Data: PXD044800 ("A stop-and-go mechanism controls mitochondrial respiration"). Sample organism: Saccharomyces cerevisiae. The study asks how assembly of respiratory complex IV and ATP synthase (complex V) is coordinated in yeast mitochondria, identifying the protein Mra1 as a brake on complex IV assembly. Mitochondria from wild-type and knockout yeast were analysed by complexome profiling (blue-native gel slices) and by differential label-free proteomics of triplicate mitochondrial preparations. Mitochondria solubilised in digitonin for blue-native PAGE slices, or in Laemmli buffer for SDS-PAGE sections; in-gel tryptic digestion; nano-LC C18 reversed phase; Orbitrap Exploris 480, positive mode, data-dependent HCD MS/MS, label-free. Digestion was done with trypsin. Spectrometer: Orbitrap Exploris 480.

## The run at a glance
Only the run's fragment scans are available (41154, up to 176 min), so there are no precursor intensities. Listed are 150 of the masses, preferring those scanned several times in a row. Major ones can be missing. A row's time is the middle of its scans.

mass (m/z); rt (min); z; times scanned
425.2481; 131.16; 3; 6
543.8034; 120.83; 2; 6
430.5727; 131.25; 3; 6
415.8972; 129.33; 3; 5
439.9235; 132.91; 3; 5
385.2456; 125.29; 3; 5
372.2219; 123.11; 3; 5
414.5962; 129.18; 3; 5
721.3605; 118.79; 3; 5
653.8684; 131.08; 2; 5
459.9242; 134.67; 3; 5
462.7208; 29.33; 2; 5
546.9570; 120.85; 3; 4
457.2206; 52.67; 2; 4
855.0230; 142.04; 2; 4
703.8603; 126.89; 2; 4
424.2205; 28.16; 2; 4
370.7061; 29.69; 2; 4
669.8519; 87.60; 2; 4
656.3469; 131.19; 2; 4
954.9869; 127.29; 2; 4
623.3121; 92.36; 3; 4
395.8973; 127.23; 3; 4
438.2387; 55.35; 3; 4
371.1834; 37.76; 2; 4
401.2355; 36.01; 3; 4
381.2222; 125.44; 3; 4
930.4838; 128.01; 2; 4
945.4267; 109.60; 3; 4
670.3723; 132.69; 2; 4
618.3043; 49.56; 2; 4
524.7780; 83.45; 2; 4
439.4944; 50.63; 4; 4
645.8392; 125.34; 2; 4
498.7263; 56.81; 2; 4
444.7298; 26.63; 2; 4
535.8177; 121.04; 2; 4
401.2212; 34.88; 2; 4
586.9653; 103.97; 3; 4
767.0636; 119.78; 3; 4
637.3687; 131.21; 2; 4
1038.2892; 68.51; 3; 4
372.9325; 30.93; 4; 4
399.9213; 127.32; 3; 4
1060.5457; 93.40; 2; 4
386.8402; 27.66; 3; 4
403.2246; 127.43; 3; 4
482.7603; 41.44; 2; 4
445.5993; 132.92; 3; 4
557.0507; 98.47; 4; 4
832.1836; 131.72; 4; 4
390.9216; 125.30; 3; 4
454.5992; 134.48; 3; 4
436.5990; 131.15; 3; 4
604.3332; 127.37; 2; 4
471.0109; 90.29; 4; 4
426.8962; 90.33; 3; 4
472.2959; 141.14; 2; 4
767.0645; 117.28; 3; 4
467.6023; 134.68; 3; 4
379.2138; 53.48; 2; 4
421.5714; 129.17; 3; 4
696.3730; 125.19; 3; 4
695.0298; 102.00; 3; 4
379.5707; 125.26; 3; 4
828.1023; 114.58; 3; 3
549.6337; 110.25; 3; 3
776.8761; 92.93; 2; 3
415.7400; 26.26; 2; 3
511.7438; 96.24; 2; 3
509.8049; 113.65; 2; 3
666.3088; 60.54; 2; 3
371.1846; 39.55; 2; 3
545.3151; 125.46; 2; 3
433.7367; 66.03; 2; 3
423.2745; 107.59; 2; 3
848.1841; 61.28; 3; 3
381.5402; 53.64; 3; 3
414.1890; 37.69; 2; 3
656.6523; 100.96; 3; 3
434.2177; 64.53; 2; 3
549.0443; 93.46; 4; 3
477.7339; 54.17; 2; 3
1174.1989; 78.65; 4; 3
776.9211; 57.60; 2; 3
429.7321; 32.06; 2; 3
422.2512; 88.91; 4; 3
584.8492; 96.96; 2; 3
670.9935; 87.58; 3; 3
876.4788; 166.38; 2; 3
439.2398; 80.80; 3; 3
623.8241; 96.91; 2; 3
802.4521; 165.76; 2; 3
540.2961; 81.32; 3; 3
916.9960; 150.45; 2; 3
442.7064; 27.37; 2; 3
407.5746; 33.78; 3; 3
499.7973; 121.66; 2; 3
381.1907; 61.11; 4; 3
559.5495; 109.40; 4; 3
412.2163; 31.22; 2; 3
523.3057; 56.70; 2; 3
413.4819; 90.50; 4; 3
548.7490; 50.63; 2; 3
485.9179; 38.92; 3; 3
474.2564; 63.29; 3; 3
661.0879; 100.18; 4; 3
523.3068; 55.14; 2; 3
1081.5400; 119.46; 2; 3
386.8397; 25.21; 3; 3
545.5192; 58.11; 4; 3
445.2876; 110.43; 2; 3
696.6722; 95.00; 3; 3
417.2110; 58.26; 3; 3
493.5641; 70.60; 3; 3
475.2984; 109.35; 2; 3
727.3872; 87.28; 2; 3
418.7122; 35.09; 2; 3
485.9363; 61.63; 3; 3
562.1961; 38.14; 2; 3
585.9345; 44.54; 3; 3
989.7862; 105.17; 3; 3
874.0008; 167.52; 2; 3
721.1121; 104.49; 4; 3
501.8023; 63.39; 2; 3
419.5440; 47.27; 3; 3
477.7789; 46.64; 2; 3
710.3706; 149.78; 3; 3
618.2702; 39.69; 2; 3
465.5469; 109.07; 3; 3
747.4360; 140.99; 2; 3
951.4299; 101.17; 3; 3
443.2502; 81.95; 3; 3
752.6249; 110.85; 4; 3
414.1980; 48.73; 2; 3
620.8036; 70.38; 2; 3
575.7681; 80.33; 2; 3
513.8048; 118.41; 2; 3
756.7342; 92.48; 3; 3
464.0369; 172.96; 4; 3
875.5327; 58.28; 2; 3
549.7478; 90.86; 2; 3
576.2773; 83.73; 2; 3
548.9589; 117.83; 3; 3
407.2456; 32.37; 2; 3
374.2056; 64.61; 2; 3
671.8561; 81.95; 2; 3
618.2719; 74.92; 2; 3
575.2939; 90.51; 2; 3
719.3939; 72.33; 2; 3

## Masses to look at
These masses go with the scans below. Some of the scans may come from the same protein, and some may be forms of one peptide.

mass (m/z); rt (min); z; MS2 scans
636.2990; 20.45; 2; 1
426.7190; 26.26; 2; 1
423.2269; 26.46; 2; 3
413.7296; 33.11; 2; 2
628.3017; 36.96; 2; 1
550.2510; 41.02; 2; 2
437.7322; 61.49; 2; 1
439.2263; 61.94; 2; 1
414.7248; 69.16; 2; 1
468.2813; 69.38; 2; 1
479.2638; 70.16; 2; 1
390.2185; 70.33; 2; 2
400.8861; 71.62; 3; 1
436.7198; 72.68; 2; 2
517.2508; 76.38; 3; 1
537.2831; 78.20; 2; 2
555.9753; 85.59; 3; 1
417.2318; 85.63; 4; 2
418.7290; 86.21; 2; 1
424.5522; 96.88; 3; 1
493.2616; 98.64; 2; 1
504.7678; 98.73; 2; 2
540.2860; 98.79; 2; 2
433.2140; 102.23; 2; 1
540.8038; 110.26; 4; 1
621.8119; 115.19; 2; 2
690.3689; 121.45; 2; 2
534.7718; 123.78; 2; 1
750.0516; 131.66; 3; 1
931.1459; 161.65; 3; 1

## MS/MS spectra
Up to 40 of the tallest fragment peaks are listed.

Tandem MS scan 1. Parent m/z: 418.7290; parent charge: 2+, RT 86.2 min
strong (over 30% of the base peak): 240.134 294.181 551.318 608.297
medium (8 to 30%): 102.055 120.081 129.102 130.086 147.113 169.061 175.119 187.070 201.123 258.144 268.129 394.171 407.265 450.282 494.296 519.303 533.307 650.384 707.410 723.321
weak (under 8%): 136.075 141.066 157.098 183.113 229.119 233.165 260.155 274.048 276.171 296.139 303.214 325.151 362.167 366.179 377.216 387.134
Peptide call: EGVGSLFK (confident)
Source protein: ADP,ATP carrier protein 2 (PET9, P18239) (or a close relative)
Peak annotations: {"147.11": "y1", "294.18": "y2", "407.27": "y3", "494.30": "y4", "551.32": "y5", "650.38": "y6", "707.41": "y7", "187.07": "b2", "129.10": "y1-H2O", "130.09": "y1-NH3", "276.17": "y2-H2O", "533.31": "y5-H2O", "169.06": "b2-H2O", "268.13": "b3-H2O", "325.15": "b4-H2O", "102.06": "a1", "258.14": "a3", "157.10": "internal GV", "183.11": "internal SL-H2O", "201.12": "internal SL", "120.08": "imm. F"}

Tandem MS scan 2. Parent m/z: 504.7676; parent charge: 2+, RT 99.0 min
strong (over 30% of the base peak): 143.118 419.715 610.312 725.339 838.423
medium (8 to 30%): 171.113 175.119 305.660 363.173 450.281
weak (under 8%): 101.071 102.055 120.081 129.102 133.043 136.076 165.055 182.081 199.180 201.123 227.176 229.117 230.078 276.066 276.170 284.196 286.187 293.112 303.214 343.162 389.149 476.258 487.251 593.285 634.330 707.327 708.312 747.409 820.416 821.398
Peptide call: GILDC(+57.02)FKR (confident)
Source protein: ADP,ATP carrier protein 2 (PET9, P18239) (or a close relative)
Peak annotations: {"175.12": "y1", "303.21": "y2", "450.28": "y3", "610.31": "y4", "305.66": "y4++", "725.34": "y5", "363.17": "y5++", "838.42": "y6", "419.72": "y6++", "476.26": "y7++", "171.11": "b2", "284.20": "b3", "286.19": "y2-NH3", "593.29": "y4-NH3", "707.33": "y5-H2O", "708.31": "y5-NH3", "820.42": "y6-H2O", "821.40": "y6-NH3", "143.12": "a2", "199.18": "internal IL-CO", "201.12": "internal LD-CO", "227.18": "internal IL", "229.12": "internal LD", "276.07": "internal DC(+57.02)", "276.17": "internal FK", "389.15": "internal LDC(+57.02)", "120.08": "imm. F", "133.04": "imm. C(cam)"}

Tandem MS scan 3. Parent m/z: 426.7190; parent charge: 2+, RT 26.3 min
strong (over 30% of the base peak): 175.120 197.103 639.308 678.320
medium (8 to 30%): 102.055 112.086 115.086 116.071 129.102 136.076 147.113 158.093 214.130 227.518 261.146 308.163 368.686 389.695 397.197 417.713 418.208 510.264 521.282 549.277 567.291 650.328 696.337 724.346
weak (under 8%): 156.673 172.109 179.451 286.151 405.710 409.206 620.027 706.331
Peptide call: RGTNNYK (tentative)
Peak annotations: {"147.11": "y1", "639.31": "y5", "696.34": "y6", "214.13": "b2", "706.33": "b6", "129.10": "y1-H2O", "678.32": "y6-H2O", "197.10": "b2-NH3", "417.71": "parent-H2O++", "418.21": "parent-NH3++", "112.09": "imm. R-NH3", "136.08": "imm. Y"}

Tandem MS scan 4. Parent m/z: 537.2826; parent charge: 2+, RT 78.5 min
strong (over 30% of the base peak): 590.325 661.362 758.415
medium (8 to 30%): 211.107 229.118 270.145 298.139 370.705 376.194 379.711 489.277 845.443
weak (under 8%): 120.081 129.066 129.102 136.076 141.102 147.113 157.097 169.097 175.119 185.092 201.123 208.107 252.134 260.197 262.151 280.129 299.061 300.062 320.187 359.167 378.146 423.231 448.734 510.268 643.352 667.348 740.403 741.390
Peptide call: (+27.99)-LSSPATLNSR (fairly confident)
Source protein: Trypsin (P00761, Sus scrofa), a common contaminant
Peak annotations: {"175.12": "y1", "262.15": "y2", "376.19": "y3", "489.28": "y4", "590.33": "y5", "661.36": "y6", "758.42": "y7", "379.71": "y7++", "845.44": "y8", "423.23": "y8++", "229.12": "b2", "359.17": "y3-NH3", "643.35": "y6-H2O", "740.40": "y7-H2O", "741.39": "y7-NH3", "370.71": "y7-H2O++", "211.11": "b2-H2O", "298.14": "b3-H2O", "201.12": "a2", "141.10": "internal PA-CO", "157.10": "internal SP-CO", "169.10": "internal PA", "185.09": "internal SP", "252.13": "internal PAT-H2O", "270.15": "internal PAT"}

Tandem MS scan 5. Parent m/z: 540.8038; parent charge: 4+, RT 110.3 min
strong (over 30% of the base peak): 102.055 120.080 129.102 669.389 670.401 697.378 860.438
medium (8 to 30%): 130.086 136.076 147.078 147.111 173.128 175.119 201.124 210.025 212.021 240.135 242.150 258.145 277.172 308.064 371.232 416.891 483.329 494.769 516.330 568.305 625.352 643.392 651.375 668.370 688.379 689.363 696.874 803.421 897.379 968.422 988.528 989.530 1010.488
Peptide call: KIVAAEGVGSLFKGC(+57.02)GANILR (confident)
Source protein: ADP,ATP carrier protein 2 (PET9, P18239)
Peak annotations: {"175.12": "y1", "643.39": "y6", "803.42": "y7", "860.44": "y8", "988.53": "y9", "494.77": "y9++", "568.31": "y10++", "668.37": "y12++", "696.87": "y13++", "483.33": "b5", "669.39": "b7", "651.38": "b7-H2O", "670.40": "b14-H2O++", "173.13": "internal SL-CO", "201.12": "internal SL", "240.14": "internal GSL-H2O", "242.15": "internal VAA", "258.15": "internal GSL", "102.06": "imm. E", "120.08": "imm. F"}

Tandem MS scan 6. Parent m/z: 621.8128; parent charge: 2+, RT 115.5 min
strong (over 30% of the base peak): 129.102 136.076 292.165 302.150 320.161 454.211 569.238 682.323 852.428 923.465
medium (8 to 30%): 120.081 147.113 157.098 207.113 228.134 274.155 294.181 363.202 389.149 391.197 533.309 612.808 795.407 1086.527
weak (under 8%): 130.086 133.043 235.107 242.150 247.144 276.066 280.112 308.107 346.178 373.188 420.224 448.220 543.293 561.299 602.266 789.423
Peptide call: (+27.99)-KYAGILDC(+57.02)FK (fairly confident)
Source protein: ADP,ATP carrier protein 2 (PET9, P18239)
Peak annotations: {"147.11": "y1", "294.18": "y2", "454.21": "y3", "569.24": "y4", "682.32": "y5", "795.41": "y6", "852.43": "y7", "923.47": "y8", "1086.53": "y9", "157.10": "b1", "320.16": "b2", "391.20": "b3", "448.22": "b4", "561.30": "b5", "130.09": "y1-NH3", "302.15": "b2-H2O", "373.19": "b3-H2O", "543.29": "b5-H2O", "129.10": "a1", "292.17": "a2", "363.20": "a3", "420.22": "a4", "533.31": "a5", "612.81": "parent-H2O++", "207.11": "internal YA-CO", "235.11": "internal YA", "242.15": "internal AGI", "276.07": "internal DC(+57.02)", "280.11": "internal C(+57.02)F-CO", "308.11": "internal C(+57.02)F", "389.15": "internal LDC(+57.02)", "120.08": "imm. F", "133.04": "imm. C(cam)", "136.08": "imm. Y"}

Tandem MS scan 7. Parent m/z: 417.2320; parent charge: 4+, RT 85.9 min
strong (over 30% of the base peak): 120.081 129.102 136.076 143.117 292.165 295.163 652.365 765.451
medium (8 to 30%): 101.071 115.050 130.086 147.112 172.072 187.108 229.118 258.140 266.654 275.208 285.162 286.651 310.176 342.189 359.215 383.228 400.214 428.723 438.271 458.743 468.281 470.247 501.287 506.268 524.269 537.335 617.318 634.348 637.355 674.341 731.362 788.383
Peptide call: GGARQFNGLIDVYKK (confident)
Source protein: ADP,ATP carrier protein 2 (PET9, P18239)
Peak annotations: {"147.11": "y1", "275.21": "y2", "438.27": "y3", "537.34": "y4", "652.37": "y5", "765.45": "y6", "383.23": "y6++", "468.28": "y8++", "115.05": "b2", "342.19": "b4", "470.25": "b5", "617.32": "b6", "731.36": "b7", "788.38": "b8", "129.10": "y1-H2O", "130.09": "y1-NH3", "634.35": "y5-H2O", "172.07": "internal NG", "229.12": "internal ID", "292.17": "internal YK", "101.07": "imm. Q", "120.08": "imm. F", "136.08": "imm. Y"}

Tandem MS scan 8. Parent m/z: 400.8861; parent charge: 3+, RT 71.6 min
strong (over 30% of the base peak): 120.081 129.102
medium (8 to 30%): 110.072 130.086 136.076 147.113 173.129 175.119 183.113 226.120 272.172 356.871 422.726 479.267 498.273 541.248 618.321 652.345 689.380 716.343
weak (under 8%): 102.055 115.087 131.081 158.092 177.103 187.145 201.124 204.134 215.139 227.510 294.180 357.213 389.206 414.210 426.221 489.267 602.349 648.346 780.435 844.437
Peptide call: DKIKAM(+15.99)FGFK (confident)
Source protein: ADP,ATP carrier protein 2 (PET9, P18239)
Peak annotations: {"147.11": "y1", "294.18": "y2", "498.27": "y4", "716.34": "y6", "844.44": "y7", "422.73": "y7++", "479.27": "y8++", "357.21": "b3", "129.10": "y1-H2O", "130.09": "y1-NH3", "652.35": "y6-CH4SO", "414.21": "y7-NH3++", "226.12": "b2-H2O", "120.08": "imm. F"}

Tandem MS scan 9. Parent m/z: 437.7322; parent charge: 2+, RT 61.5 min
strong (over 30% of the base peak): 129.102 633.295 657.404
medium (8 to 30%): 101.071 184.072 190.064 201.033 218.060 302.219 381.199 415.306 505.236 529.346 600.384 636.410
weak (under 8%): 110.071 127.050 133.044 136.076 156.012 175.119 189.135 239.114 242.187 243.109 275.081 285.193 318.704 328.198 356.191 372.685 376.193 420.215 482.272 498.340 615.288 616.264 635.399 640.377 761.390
Peptide call: GC(+57.02)GANILR(+14.02) (fairly confident)
Source protein: ADP,ATP carrier protein 2 (PET9, P18239) (or a close relative)
Peak annotations: {"189.14": "y1", "302.22": "y2", "415.31": "y3", "529.35": "y4", "600.38": "y5", "657.40": "y6", "218.06": "b2", "275.08": "b3", "285.19": "y2-NH3", "640.38": "y6-NH3", "190.06": "a2", "243.11": "internal GAN", "356.19": "internal GANI", "133.04": "imm. C(cam)"}

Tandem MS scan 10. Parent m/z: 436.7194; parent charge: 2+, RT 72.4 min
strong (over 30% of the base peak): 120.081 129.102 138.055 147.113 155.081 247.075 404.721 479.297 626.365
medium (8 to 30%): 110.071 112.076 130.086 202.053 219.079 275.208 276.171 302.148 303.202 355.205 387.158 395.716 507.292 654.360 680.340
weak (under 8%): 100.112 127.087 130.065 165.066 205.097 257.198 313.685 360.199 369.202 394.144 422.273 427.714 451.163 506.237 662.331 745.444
Peptide call: (+27.99)-AM(+15.99)FGFKK (fairly confident)
Source protein: ADP,ATP carrier protein 2 (PET9, P18239)
Peak annotations: {"147.11": "y1", "275.21": "y2", "422.27": "y3", "479.30": "y4", "626.37": "y5", "313.69": "y5++", "247.08": "b2", "394.14": "b3", "451.16": "b4", "129.10": "y1-H2O", "130.09": "y1-NH3", "257.20": "y2-H2O", "662.33": "b6-CH4SO", "219.08": "a2", "404.72": "parent-CH4SO++", "427.71": "parent-H2O++", "205.10": "internal FG", "276.17": "internal FK", "120.08": "imm. F"}

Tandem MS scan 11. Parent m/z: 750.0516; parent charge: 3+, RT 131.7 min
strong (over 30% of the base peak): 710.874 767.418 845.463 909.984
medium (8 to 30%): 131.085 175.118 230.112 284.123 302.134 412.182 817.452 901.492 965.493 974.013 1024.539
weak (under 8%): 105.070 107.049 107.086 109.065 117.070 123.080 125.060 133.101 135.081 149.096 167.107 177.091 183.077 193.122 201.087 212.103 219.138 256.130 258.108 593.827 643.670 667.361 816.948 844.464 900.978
Peptide call: (+27.99)-TATQEGVISFWRGNTANVIR (leaning) / T(+27.99)ATQEGVISFWRGNTANVIR (doubtful)
Localization is not certain.
Source protein: ADP,ATP carrier protein 2 (PET9, P18239)
Peak annotations (top candidate): {"175.12": "y1", "844.46": "y8", "593.83": "y10++", "667.36": "y11++", "710.87": "y12++", "767.42": "y13++", "816.95": "y14++", "845.46": "y15++", "909.98": "y16++", "974.01": "y17++", "1024.54": "y18++", "201.09": "b2", "302.13": "b3", "900.98": "y16-H2O++", "965.49": "y17-NH3++", "183.08": "b2-H2O", "284.12": "b3-H2O", "412.18": "b4-H2O", "212.10": "internal TQ-H2O", "230.11": "internal TQ", "258.11": "internal QE", "817.45": "y14++ M+1"}

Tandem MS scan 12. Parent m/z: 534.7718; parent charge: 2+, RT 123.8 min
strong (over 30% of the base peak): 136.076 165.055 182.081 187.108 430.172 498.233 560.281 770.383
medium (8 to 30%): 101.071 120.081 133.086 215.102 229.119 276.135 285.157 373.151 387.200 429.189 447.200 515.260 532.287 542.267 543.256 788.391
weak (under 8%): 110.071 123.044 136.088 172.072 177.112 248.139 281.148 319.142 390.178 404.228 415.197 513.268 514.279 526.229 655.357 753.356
Peptide call: QFNGLLDVY (tentative) / QFNGLIDVY (tentative)
Leucine and isoleucine cannot be told apart here.
Source protein: ADP,ATP carrier protein 2 (PET9, P18239) (or a close relative)
Peak annotations (top candidate): {"182.08": "y1", "281.15": "y2", "276.14": "b2", "390.18": "b3", "447.20": "b4", "560.28": "b5", "788.39": "b7", "373.15": "b3-NH3", "429.19": "b4-H2O", "430.17": "b4-NH3", "542.27": "b5-H2O", "543.26": "b5-NH3", "655.36": "b6-H2O", "770.38": "b7-H2O", "101.07": "a1", "248.14": "a2", "532.29": "a5", "172.07": "internal NG", "187.11": "internal DV-CO", "215.10": "internal DV", "229.12": "internal LD", "285.16": "internal NGL", "319.14": "internal FNG", "120.08": "imm. F", "136.08": "imm. Y"}

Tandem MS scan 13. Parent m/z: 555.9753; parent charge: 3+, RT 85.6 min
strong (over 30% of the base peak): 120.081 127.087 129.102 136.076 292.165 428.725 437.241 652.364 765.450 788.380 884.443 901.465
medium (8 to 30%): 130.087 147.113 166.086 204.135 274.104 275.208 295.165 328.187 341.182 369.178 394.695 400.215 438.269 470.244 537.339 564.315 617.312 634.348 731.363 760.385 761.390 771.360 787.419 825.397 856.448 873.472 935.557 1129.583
The same neutral mass as scan 7, in a different charge state and at about the same time. The peaks in common include that scan's b7, b8, y1, y2, y3, y4, y5 and y6.
Peptide call: GGARQFNGLIDVYKK (confident)
Source protein: ADP,ATP carrier protein 2 (PET9, P18239)
Peak annotations: {"147.11": "y1", "275.21": "y2", "438.27": "y3", "537.34": "y4", "652.36": "y5", "765.45": "y6", "935.56": "y8", "470.24": "b5", "617.31": "b6", "731.36": "b7", "788.38": "b8", "394.70": "b8++", "901.47": "b9", "1129.58": "b11", "129.10": "y1-H2O", "130.09": "y1-NH3", "634.35": "y5-H2O", "771.36": "b8-NH3", "884.44": "b9-NH3", "760.39": "a8", "873.47": "a9", "292.17": "internal YK", "328.19": "internal IDV", "120.08": "imm. F", "136.08": "imm. Y"}

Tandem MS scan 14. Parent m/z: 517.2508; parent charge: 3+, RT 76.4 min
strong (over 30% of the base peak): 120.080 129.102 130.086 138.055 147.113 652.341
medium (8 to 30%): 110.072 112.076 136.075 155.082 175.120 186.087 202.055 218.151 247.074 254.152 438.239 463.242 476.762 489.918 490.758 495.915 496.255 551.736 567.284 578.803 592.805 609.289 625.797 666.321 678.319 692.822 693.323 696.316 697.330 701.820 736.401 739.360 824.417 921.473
Peptide call: unidentified

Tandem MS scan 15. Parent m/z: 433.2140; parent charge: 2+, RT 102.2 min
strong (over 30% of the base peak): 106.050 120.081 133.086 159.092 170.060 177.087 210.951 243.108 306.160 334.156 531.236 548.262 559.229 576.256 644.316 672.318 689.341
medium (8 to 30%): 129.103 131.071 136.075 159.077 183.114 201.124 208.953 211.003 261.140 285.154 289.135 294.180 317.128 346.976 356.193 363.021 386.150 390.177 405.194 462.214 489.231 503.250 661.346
Peptide call: WFAGNLAS (confident)
Source protein: ADP,ATP carrier protein 2 (PET9, P18239) (or a close relative)
Peak annotations: {"106.05": "y1", "177.09": "y2", "334.16": "b2", "405.19": "b3", "462.21": "b4", "576.26": "b5", "689.34": "b6", "159.08": "y2-H2O", "559.23": "b5-NH3", "672.32": "b6-NH3", "306.16": "a2", "548.26": "a5", "661.35": "a6", "243.11": "internal AGN", "285.15": "internal GNL", "356.19": "internal AGNL", "390.18": "internal FAGN", "120.08": "imm. F", "159.09": "imm. W"}

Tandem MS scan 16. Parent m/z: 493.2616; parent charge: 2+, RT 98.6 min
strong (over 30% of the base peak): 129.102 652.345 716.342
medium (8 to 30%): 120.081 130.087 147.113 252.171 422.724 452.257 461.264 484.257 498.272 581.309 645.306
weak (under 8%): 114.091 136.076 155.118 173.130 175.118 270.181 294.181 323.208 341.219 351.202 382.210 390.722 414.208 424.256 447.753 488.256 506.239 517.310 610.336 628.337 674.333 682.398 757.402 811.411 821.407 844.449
Compared with scan 8, this peptide measures about 215.13 Da lighter. Recurring here: scan 8's y1, y2, y4, y6, y7 and y7++.
Peptide call: (+27.99)-IKAM(+15.99)FGFK (fairly confident)
Source protein: ADP,ATP carrier protein 2 (PET9, P18239)
Peak annotations: {"147.11": "y1", "294.18": "y2", "351.20": "y3", "498.27": "y4", "645.31": "y5", "716.34": "y6", "844.45": "y7", "422.72": "y7++", "270.18": "b2", "341.22": "b3", "488.26": "b4", "129.10": "y1-H2O", "130.09": "y1-NH3", "581.31": "y5-CH4SO", "652.35": "y6-CH4SO", "390.72": "y7-CH4SO++", "414.21": "y7-NH3++", "252.17": "b2-H2O", "323.21": "b3-H2O", "424.26": "b4-CH4SO", "674.33": "b6-H2O", "821.41": "b7-H2O", "114.09": "a1", "461.26": "parent-CH4SO++", "484.26": "parent-H2O++", "120.08": "imm. F"}

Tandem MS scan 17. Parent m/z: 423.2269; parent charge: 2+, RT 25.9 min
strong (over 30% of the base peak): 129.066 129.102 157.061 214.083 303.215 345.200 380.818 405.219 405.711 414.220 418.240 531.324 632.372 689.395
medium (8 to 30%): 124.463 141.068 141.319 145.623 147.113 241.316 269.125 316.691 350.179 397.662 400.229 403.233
Peptide call: (+27.99)-QGTLDRK (fairly confident)
Source protein: ADP,ATP carrier protein 2 (PET9, P18239)
Peak annotations: {"147.11": "y1", "303.22": "y2", "418.24": "y3", "531.32": "y4", "632.37": "y5", "316.69": "y5++", "689.40": "y6", "345.20": "y6++", "157.06": "b1", "214.08": "b2", "350.18": "b6++", "129.10": "y1-H2O", "400.23": "y3-H2O", "129.07": "a1", "414.22": "parent-H2O++"}

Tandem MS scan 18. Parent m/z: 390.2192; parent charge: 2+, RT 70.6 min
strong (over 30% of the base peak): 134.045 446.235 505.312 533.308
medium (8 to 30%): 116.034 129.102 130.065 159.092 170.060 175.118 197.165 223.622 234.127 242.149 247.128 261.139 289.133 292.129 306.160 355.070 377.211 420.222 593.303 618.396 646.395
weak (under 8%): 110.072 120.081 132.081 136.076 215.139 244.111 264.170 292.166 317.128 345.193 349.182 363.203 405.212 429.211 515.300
Peptide call: KYAGILD (confident)
Source protein: ADP,ATP carrier protein 2 (PET9, P18239)
Peak annotations: {"134.05": "y1", "247.13": "y2", "292.17": "b2", "363.20": "b3", "420.22": "b4", "533.31": "b5", "646.40": "b6", "116.03": "y1-H2O", "345.19": "b3-H2O", "515.30": "b5-H2O", "264.17": "a2", "505.31": "a5", "618.40": "a6", "242.15": "internal AGI", "292.13": "internal YAG", "405.21": "internal YAGI", "136.08": "imm. Y"}

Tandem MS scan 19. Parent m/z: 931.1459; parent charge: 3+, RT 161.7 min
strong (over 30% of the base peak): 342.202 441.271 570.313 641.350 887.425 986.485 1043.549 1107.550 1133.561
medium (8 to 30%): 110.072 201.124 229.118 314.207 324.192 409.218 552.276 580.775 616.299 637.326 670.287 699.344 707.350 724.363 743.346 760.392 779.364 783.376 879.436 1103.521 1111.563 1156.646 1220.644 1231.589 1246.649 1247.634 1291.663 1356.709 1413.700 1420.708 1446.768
Peptide call: WFAGNLASGGAAGALSLLFVYSLDYAR via the M+1 peak (fairly confident)
Source protein: ADP,ATP carrier protein 2 (PET9, P18239)
Peak annotations: {"409.22": "y3", "637.33": "y5", "724.36": "y6", "887.43": "y7", "986.49": "y8", "1133.56": "y9", "1246.65": "y10", "1446.77": "y12", "760.39": "b7", "1103.52": "b12", "1231.59": "b14", "707.35": "y6-NH3", "1220.64": "y25-NH3++", "743.35": "b7-NH3", "1413.70": "b16-H2O", "314.21": "internal LSL"}

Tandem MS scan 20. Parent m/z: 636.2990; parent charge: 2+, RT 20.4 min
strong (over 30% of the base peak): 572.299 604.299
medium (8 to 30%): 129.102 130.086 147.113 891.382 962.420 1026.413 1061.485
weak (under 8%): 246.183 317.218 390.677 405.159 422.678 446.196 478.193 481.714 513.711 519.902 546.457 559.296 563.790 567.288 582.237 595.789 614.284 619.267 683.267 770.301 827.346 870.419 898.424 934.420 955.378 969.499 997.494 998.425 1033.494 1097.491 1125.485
Peptide call: RMM(+15.99)M(+15.99)TSGQAVK (tentative) / RM(+15.99)MM(+15.99)TSGQAVK (doubtful) / RM(+15.99)M(+15.99)MTSGQAVK (doubtful)
Localization is not certain.
Source protein: ADP,ATP carrier protein 2 (PET9, P18239) (or a close relative)
Peak annotations (top candidate): {"147.11": "y1", "246.18": "y2", "317.22": "y3", "683.27": "b5", "770.30": "b6", "955.38": "b8", "478.19": "b8++", "1026.41": "b9", "513.71": "b9++", "1125.49": "b10", "129.10": "y1-H2O", "130.09": "y1-NH3", "572.30": "y6-NH3", "619.27": "b5-CH4SO", "405.16": "b7-H2O++", "891.38": "b8-CH4SO", "962.42": "b9-CH4SO", "1061.49": "b10-CH4SO", "998.43": "a9", "1097.49": "a10", "604.30": "parent-CH4SO++"}

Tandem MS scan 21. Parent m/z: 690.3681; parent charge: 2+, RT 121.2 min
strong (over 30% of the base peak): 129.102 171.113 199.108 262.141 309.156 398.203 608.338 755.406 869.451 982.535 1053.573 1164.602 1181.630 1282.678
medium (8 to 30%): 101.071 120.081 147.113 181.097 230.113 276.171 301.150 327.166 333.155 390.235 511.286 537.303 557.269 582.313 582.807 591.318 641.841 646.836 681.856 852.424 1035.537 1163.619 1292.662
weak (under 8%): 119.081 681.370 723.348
Peptide call: PTQALNFAFKDK (confident)
Source protein: ADP,ATP carrier protein 2 (PET9, P18239) (or a close relative)
Peak annotations: {"147.11": "y1", "262.14": "y2", "390.24": "y3", "537.30": "y4", "608.34": "y5", "755.41": "y6", "869.45": "y7", "982.54": "y8", "1053.57": "y9", "1181.63": "y10", "591.32": "y10++", "1282.68": "y11", "641.84": "y11++", "199.11": "b2", "327.17": "b3", "398.20": "b4", "511.29": "b5", "129.10": "y1-H2O", "852.42": "y7-NH3", "1163.62": "y10-H2O", "1164.60": "y10-NH3", "582.31": "y10-H2O++", "582.81": "y10-NH3++", "181.10": "b2-H2O", "309.16": "b3-H2O", "171.11": "a2", "681.37": "parent-H2O++", "681.86": "parent-NH3++", "230.11": "internal TQ", "276.17": "internal FK", "301.15": "internal TQA", "333.16": "internal NFA", "101.07": "imm. Q", "120.08": "imm. F"}

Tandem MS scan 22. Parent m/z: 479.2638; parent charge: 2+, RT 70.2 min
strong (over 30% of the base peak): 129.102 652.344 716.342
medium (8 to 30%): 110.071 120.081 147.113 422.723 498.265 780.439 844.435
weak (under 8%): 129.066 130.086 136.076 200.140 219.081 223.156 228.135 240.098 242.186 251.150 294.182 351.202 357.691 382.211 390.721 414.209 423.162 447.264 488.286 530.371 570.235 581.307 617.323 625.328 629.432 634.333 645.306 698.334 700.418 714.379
Against scan 16, this peptide measures about 28.00 Da lighter. The peaks in common include that scan's y1, y2, y3, y4, y5, y6, y7 and y7++. Moved by the same mass: that scan's b2 to 242.19.
Peptide call: IKAM(+15.99)FGFK (confident)
Source protein: ADP,ATP carrier protein 2 (PET9, P18239)
Peak annotations: {"147.11": "y1", "294.18": "y2", "351.20": "y3", "498.27": "y4", "645.31": "y5", "716.34": "y6", "844.44": "y7", "422.72": "y7++", "242.19": "b2", "129.10": "y1-H2O", "130.09": "y1-NH3", "581.31": "y5-CH4SO", "652.34": "y6-CH4SO", "780.44": "y7-CH4SO", "390.72": "y7-CH4SO++", "414.21": "y7-NH3++", "447.26": "parent-CH4SO++", "120.08": "imm. F"}

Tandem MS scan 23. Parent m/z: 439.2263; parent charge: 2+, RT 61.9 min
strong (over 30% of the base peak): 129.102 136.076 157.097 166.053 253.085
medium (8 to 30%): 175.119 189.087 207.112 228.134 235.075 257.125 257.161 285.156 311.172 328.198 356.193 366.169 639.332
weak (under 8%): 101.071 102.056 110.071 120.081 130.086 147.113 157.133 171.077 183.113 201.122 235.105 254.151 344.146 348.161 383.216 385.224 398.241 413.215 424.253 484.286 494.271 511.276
Peptide call: GVAGAGVISM(+15.99) (confident)
Source protein: ADP,ATP carrier protein 2 (PET9, P18239)
Peak annotations: {"166.05": "y1", "253.09": "y2", "366.17": "y3", "157.10": "b2", "228.13": "b3", "285.16": "b4", "356.19": "b5", "413.22": "b6", "102.06": "y1-CH4SO", "189.09": "y2-CH4SO", "235.08": "y2-H2O", "348.16": "y3-H2O", "494.27": "b7-H2O", "129.10": "a2", "257.16": "a4", "328.20": "a5", "183.11": "internal IS-H2O", "201.12": "internal IS", "257.13": "internal AGAG"}

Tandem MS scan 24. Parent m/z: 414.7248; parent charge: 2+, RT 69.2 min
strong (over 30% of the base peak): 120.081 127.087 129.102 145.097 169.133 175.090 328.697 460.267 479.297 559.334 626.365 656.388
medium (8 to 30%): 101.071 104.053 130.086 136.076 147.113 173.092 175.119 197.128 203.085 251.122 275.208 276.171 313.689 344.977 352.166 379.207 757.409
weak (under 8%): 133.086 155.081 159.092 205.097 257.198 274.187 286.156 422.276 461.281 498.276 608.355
Against scan 10, the neutral mass is about 43.99 Da lighter. Recurring here: that scan's y1, y2, y3, y4, y5 and y5++. Shifted by that mass: that scan's b2 to 203.09.
Peptide call: AMFGFKK (confident)
Source protein: ADP,ATP carrier protein 2 (PET9, P18239)
Peak annotations: {"147.11": "y1", "275.21": "y2", "422.28": "y3", "479.30": "y4", "626.37": "y5", "313.69": "y5++", "757.41": "y6", "379.21": "y6++", "203.09": "b2", "129.10": "y1-H2O", "130.09": "y1-NH3", "257.20": "y2-H2O", "175.09": "a2", "352.17": "internal FGF", "104.05": "imm. M", "120.08": "imm. F"}

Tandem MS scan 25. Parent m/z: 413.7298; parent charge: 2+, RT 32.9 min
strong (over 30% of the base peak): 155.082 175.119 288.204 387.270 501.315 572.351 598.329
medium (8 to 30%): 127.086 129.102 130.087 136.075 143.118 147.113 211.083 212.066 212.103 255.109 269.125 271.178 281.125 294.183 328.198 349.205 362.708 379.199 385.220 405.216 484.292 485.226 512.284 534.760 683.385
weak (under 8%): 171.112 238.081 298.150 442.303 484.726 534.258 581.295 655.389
Peptide call: GNT(-18.01)ANVLR (tentative) / GNT(-18.01)ANVIR (tentative)
Leucine and isoleucine cannot be told apart here.
Source protein: ADP,ATP carrier protein 2 (PET9, P18239) (or a close relative)
Peak annotations (top candidate): {"175.12": "y1", "288.20": "y2", "387.27": "y3", "501.32": "y4", "572.35": "y5", "655.39": "y6", "328.20": "y6++", "385.22": "y7++", "255.11": "b3", "271.18": "y2-NH3", "484.29": "y4-NH3", "238.08": "b3-NH3", "405.22": "parent-NH3++", "127.09": "internal T(-18.01)A-CO", "155.08": "internal T(-18.01)A", "269.13": "internal NT(-18.01)A"}

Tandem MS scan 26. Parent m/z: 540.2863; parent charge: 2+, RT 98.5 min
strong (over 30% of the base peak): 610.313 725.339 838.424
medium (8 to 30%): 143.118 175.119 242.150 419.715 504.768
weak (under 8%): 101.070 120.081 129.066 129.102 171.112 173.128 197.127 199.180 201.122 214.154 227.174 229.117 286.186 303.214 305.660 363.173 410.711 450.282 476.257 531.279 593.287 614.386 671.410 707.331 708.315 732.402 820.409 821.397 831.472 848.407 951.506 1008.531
Compared with scan 2, the neutral mass is about 71.04 Da heavier. Recurring here: that scan's y3, y4, y4++, y5, y5++, y6, y6++ and y7++. Shifted by that mass: that scan's b2 to 242.15 (b3 here).
Peptide call: AGILDC(+57.02)FKR (confident)
Source protein: ADP,ATP carrier protein 2 (PET9, P18239)
Peak annotations: {"175.12": "y1", "303.21": "y2", "450.28": "y3", "610.31": "y4", "305.66": "y4++", "725.34": "y5", "363.17": "y5++", "838.42": "y6", "419.72": "y6++", "951.51": "y7", "476.26": "y7++", "1008.53": "y8", "504.77": "y8++", "129.07": "b2", "242.15": "b3", "286.19": "y2-NH3", "593.29": "y4-NH3", "707.33": "y5-H2O", "708.32": "y5-NH3", "820.41": "y6-H2O", "821.40": "y6-NH3", "410.71": "y6-H2O++", "101.07": "a2", "214.15": "a3", "531.28": "parent-H2O++", "143.12": "internal GI-CO", "171.11": "internal GI", "199.18": "internal IL-CO", "201.12": "internal LD-CO", "227.17": "internal IL", "229.12": "internal LD", "120.08": "imm. F"}

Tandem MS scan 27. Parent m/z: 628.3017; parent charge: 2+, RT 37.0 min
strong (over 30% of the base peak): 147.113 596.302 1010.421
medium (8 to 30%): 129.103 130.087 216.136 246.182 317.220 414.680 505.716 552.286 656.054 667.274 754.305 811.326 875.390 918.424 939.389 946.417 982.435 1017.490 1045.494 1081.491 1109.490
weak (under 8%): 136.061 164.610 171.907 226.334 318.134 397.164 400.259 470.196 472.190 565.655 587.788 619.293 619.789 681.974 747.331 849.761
Peptide call: RMMM(+15.99)TSGQAVK (doubtful) / RMM(+15.99)MTSGQAVK (doubtful) / RM(+15.99)MMTSGQAVK (doubtful)
Localization is not certain.
Source protein: ADP,ATP carrier protein 2 (PET9, P18239) (or a close relative)
Peak annotations (top candidate): {"147.11": "y1", "246.18": "y2", "317.22": "y3", "667.27": "b5", "754.31": "b6", "811.33": "b7", "939.39": "b8", "470.20": "b8++", "1010.42": "b9", "505.72": "b9++", "1109.49": "b10", "129.10": "y1-H2O", "130.09": "y1-NH3", "1081.49": "y10-H2O", "747.33": "b7-CH4SO", "397.16": "b7-H2O++", "875.39": "b8-CH4SO", "1045.49": "b10-CH4SO", "596.30": "parent-CH4SO++", "619.29": "parent-H2O++", "619.79": "parent-NH3++"}

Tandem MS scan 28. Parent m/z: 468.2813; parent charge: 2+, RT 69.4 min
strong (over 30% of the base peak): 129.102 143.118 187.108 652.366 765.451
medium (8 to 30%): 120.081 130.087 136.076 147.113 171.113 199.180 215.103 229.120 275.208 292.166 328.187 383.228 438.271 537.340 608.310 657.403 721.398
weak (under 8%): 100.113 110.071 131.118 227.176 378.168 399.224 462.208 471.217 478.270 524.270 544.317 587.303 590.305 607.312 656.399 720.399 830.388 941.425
Peptide call: GLLDVYKK (tentative) / GLIDVYKK (tentative)
Leucine and isoleucine cannot be told apart here.
Source protein: ADP,ATP carrier protein 2 (PET9, P18239) (or a close relative)
Peak annotations (top candidate): {"147.11": "y1", "275.21": "y2", "438.27": "y3", "537.34": "y4", "652.37": "y5", "765.45": "y6", "383.23": "y6++", "171.11": "b2", "399.22": "b4", "129.10": "y1-H2O", "130.09": "y1-NH3", "143.12": "a2", "187.11": "internal DV-CO", "199.18": "internal LL-CO", "215.10": "internal DV", "227.18": "internal LL", "229.12": "internal LD", "292.17": "internal YK", "328.19": "internal LDV", "378.17": "internal DVY", "136.08": "imm. Y"}

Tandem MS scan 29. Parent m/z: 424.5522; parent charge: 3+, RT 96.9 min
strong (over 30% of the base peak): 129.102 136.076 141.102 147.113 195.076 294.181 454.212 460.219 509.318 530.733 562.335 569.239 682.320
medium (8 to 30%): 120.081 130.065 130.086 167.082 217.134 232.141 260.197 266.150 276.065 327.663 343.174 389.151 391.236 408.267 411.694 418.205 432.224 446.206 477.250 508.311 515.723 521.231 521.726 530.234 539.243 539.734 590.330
Peptide call: K(+57.02)YAGILDC(+57.02)FK (tentative) / (+57.02)-KYAGILDC(+57.02)FK (doubtful)
Localization is not certain.
Source protein: ADP,ATP carrier protein 2 (PET9, P18239), if the peptide is right
Peak annotations (top candidate): {"147.11": "y1", "294.18": "y2", "454.21": "y3", "569.24": "y4", "682.32": "y5", "477.25": "b4", "590.33": "b5", "129.10": "y1-H2O", "130.09": "y1-NH3", "418.21": "y7-NH3++", "460.22": "b4-NH3", "562.34": "a5", "276.07": "internal DC(+57.02)", "389.15": "internal LDC(+57.02)", "120.08": "imm. F", "136.08": "imm. Y"}

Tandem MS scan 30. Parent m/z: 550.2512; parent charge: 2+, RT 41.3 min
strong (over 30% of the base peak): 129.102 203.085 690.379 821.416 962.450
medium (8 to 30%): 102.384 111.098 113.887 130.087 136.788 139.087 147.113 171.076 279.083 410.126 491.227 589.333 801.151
Peptide call: MM(+15.99)MTSGQAVK (tentative) / M(+15.99)MMTSGQAVK (tentative)
Localization is not certain.
Source protein: ADP,ATP carrier protein 2 (PET9, P18239) (or a close relative)
Peak annotations (top candidate): {"147.11": "y1", "589.33": "y6", "690.38": "y7", "821.42": "y8", "279.08": "b2", "410.13": "b3", "129.10": "y1-H2O", "130.09": "y1-NH3"}

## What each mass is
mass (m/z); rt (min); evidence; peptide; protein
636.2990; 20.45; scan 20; RMM(+15.99)M(+15.99)TSGQAVK (site uncertain); PET9 (or a close relative)
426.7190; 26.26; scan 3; RGTNNYK (uncertain); -
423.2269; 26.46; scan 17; (+27.99)-QGTLDRK; PET9
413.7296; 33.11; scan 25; GNT(-18.01)ANVLR (I or L uncertain); PET9 (or a close relative)
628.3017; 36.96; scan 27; RMMM(+15.99)TSGQAVK (site uncertain); PET9 (or a close relative)
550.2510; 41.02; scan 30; MM(+15.99)MTSGQAVK (site uncertain); PET9 (or a close relative)
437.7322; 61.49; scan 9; GC(+57.02)GANILR(+14.02); PET9 (or a close relative)
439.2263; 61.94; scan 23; GVAGAGVISM(+15.99); PET9
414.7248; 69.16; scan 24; AMFGFKK; PET9
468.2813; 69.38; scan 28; GLLDVYKK (I or L uncertain); PET9 (or a close relative)
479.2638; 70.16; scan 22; IKAM(+15.99)FGFK; PET9
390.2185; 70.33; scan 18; KYAGILD; PET9
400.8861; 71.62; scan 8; DKIKAM(+15.99)FGFK; PET9
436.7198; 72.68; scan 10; (+27.99)-AM(+15.99)FGFKK; PET9
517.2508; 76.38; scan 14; unassigned; -
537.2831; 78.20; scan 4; (+27.99)-LSSPATLNSR; Trypsin (P00761) of Sus scrofa, a contaminant
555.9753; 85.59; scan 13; GGARQFNGLIDVYKK; PET9
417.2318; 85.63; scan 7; GGARQFNGLIDVYKK; PET9
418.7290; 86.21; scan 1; EGVGSLFK; PET9 (or a close relative)
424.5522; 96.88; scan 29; K(+57.02)YAGILDC(+57.02)FK (only a guess); PET9, if the peptide is right
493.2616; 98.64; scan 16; (+27.99)-IKAM(+15.99)FGFK; PET9
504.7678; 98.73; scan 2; GILDC(+57.02)FKR; PET9 (or a close relative)
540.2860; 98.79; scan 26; AGILDC(+57.02)FKR; PET9
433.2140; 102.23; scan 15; WFAGNLAS; PET9 (or a close relative)
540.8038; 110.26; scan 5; KIVAAEGVGSLFKGC(+57.02)GANILR; PET9
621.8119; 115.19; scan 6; (+27.99)-KYAGILDC(+57.02)FK; PET9
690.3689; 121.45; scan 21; PTQALNFAFKDK; PET9 (or a close relative)
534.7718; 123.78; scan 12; QFNGLLDVY (I or L uncertain); PET9 (or a close relative)
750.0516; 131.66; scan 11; (+27.99)-TATQEGVISFWRGNTANVIR (site uncertain); PET9
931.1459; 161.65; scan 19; WFAGNLASGGAAGALSLLFVYSLDYAR via the M+1 peak; PET9

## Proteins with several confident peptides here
- Scans 1, 2, 5, 6, 7, 8, 9, 10, 11, 12, 13, 15, 16, 17, 18, 19, 20, 21, 22, 23, 24, 25, 26, 27, 28 and 30: 22 peptides of ADP,ATP carrier protein 2 (PET9, P18239). These scans cover residues 60-96, 99-119, 126-152, 165-179, 254-264 and 274-304 of its 318 residues. 10 of the peptides could also come from a close relative. Scan 29 may belong here too.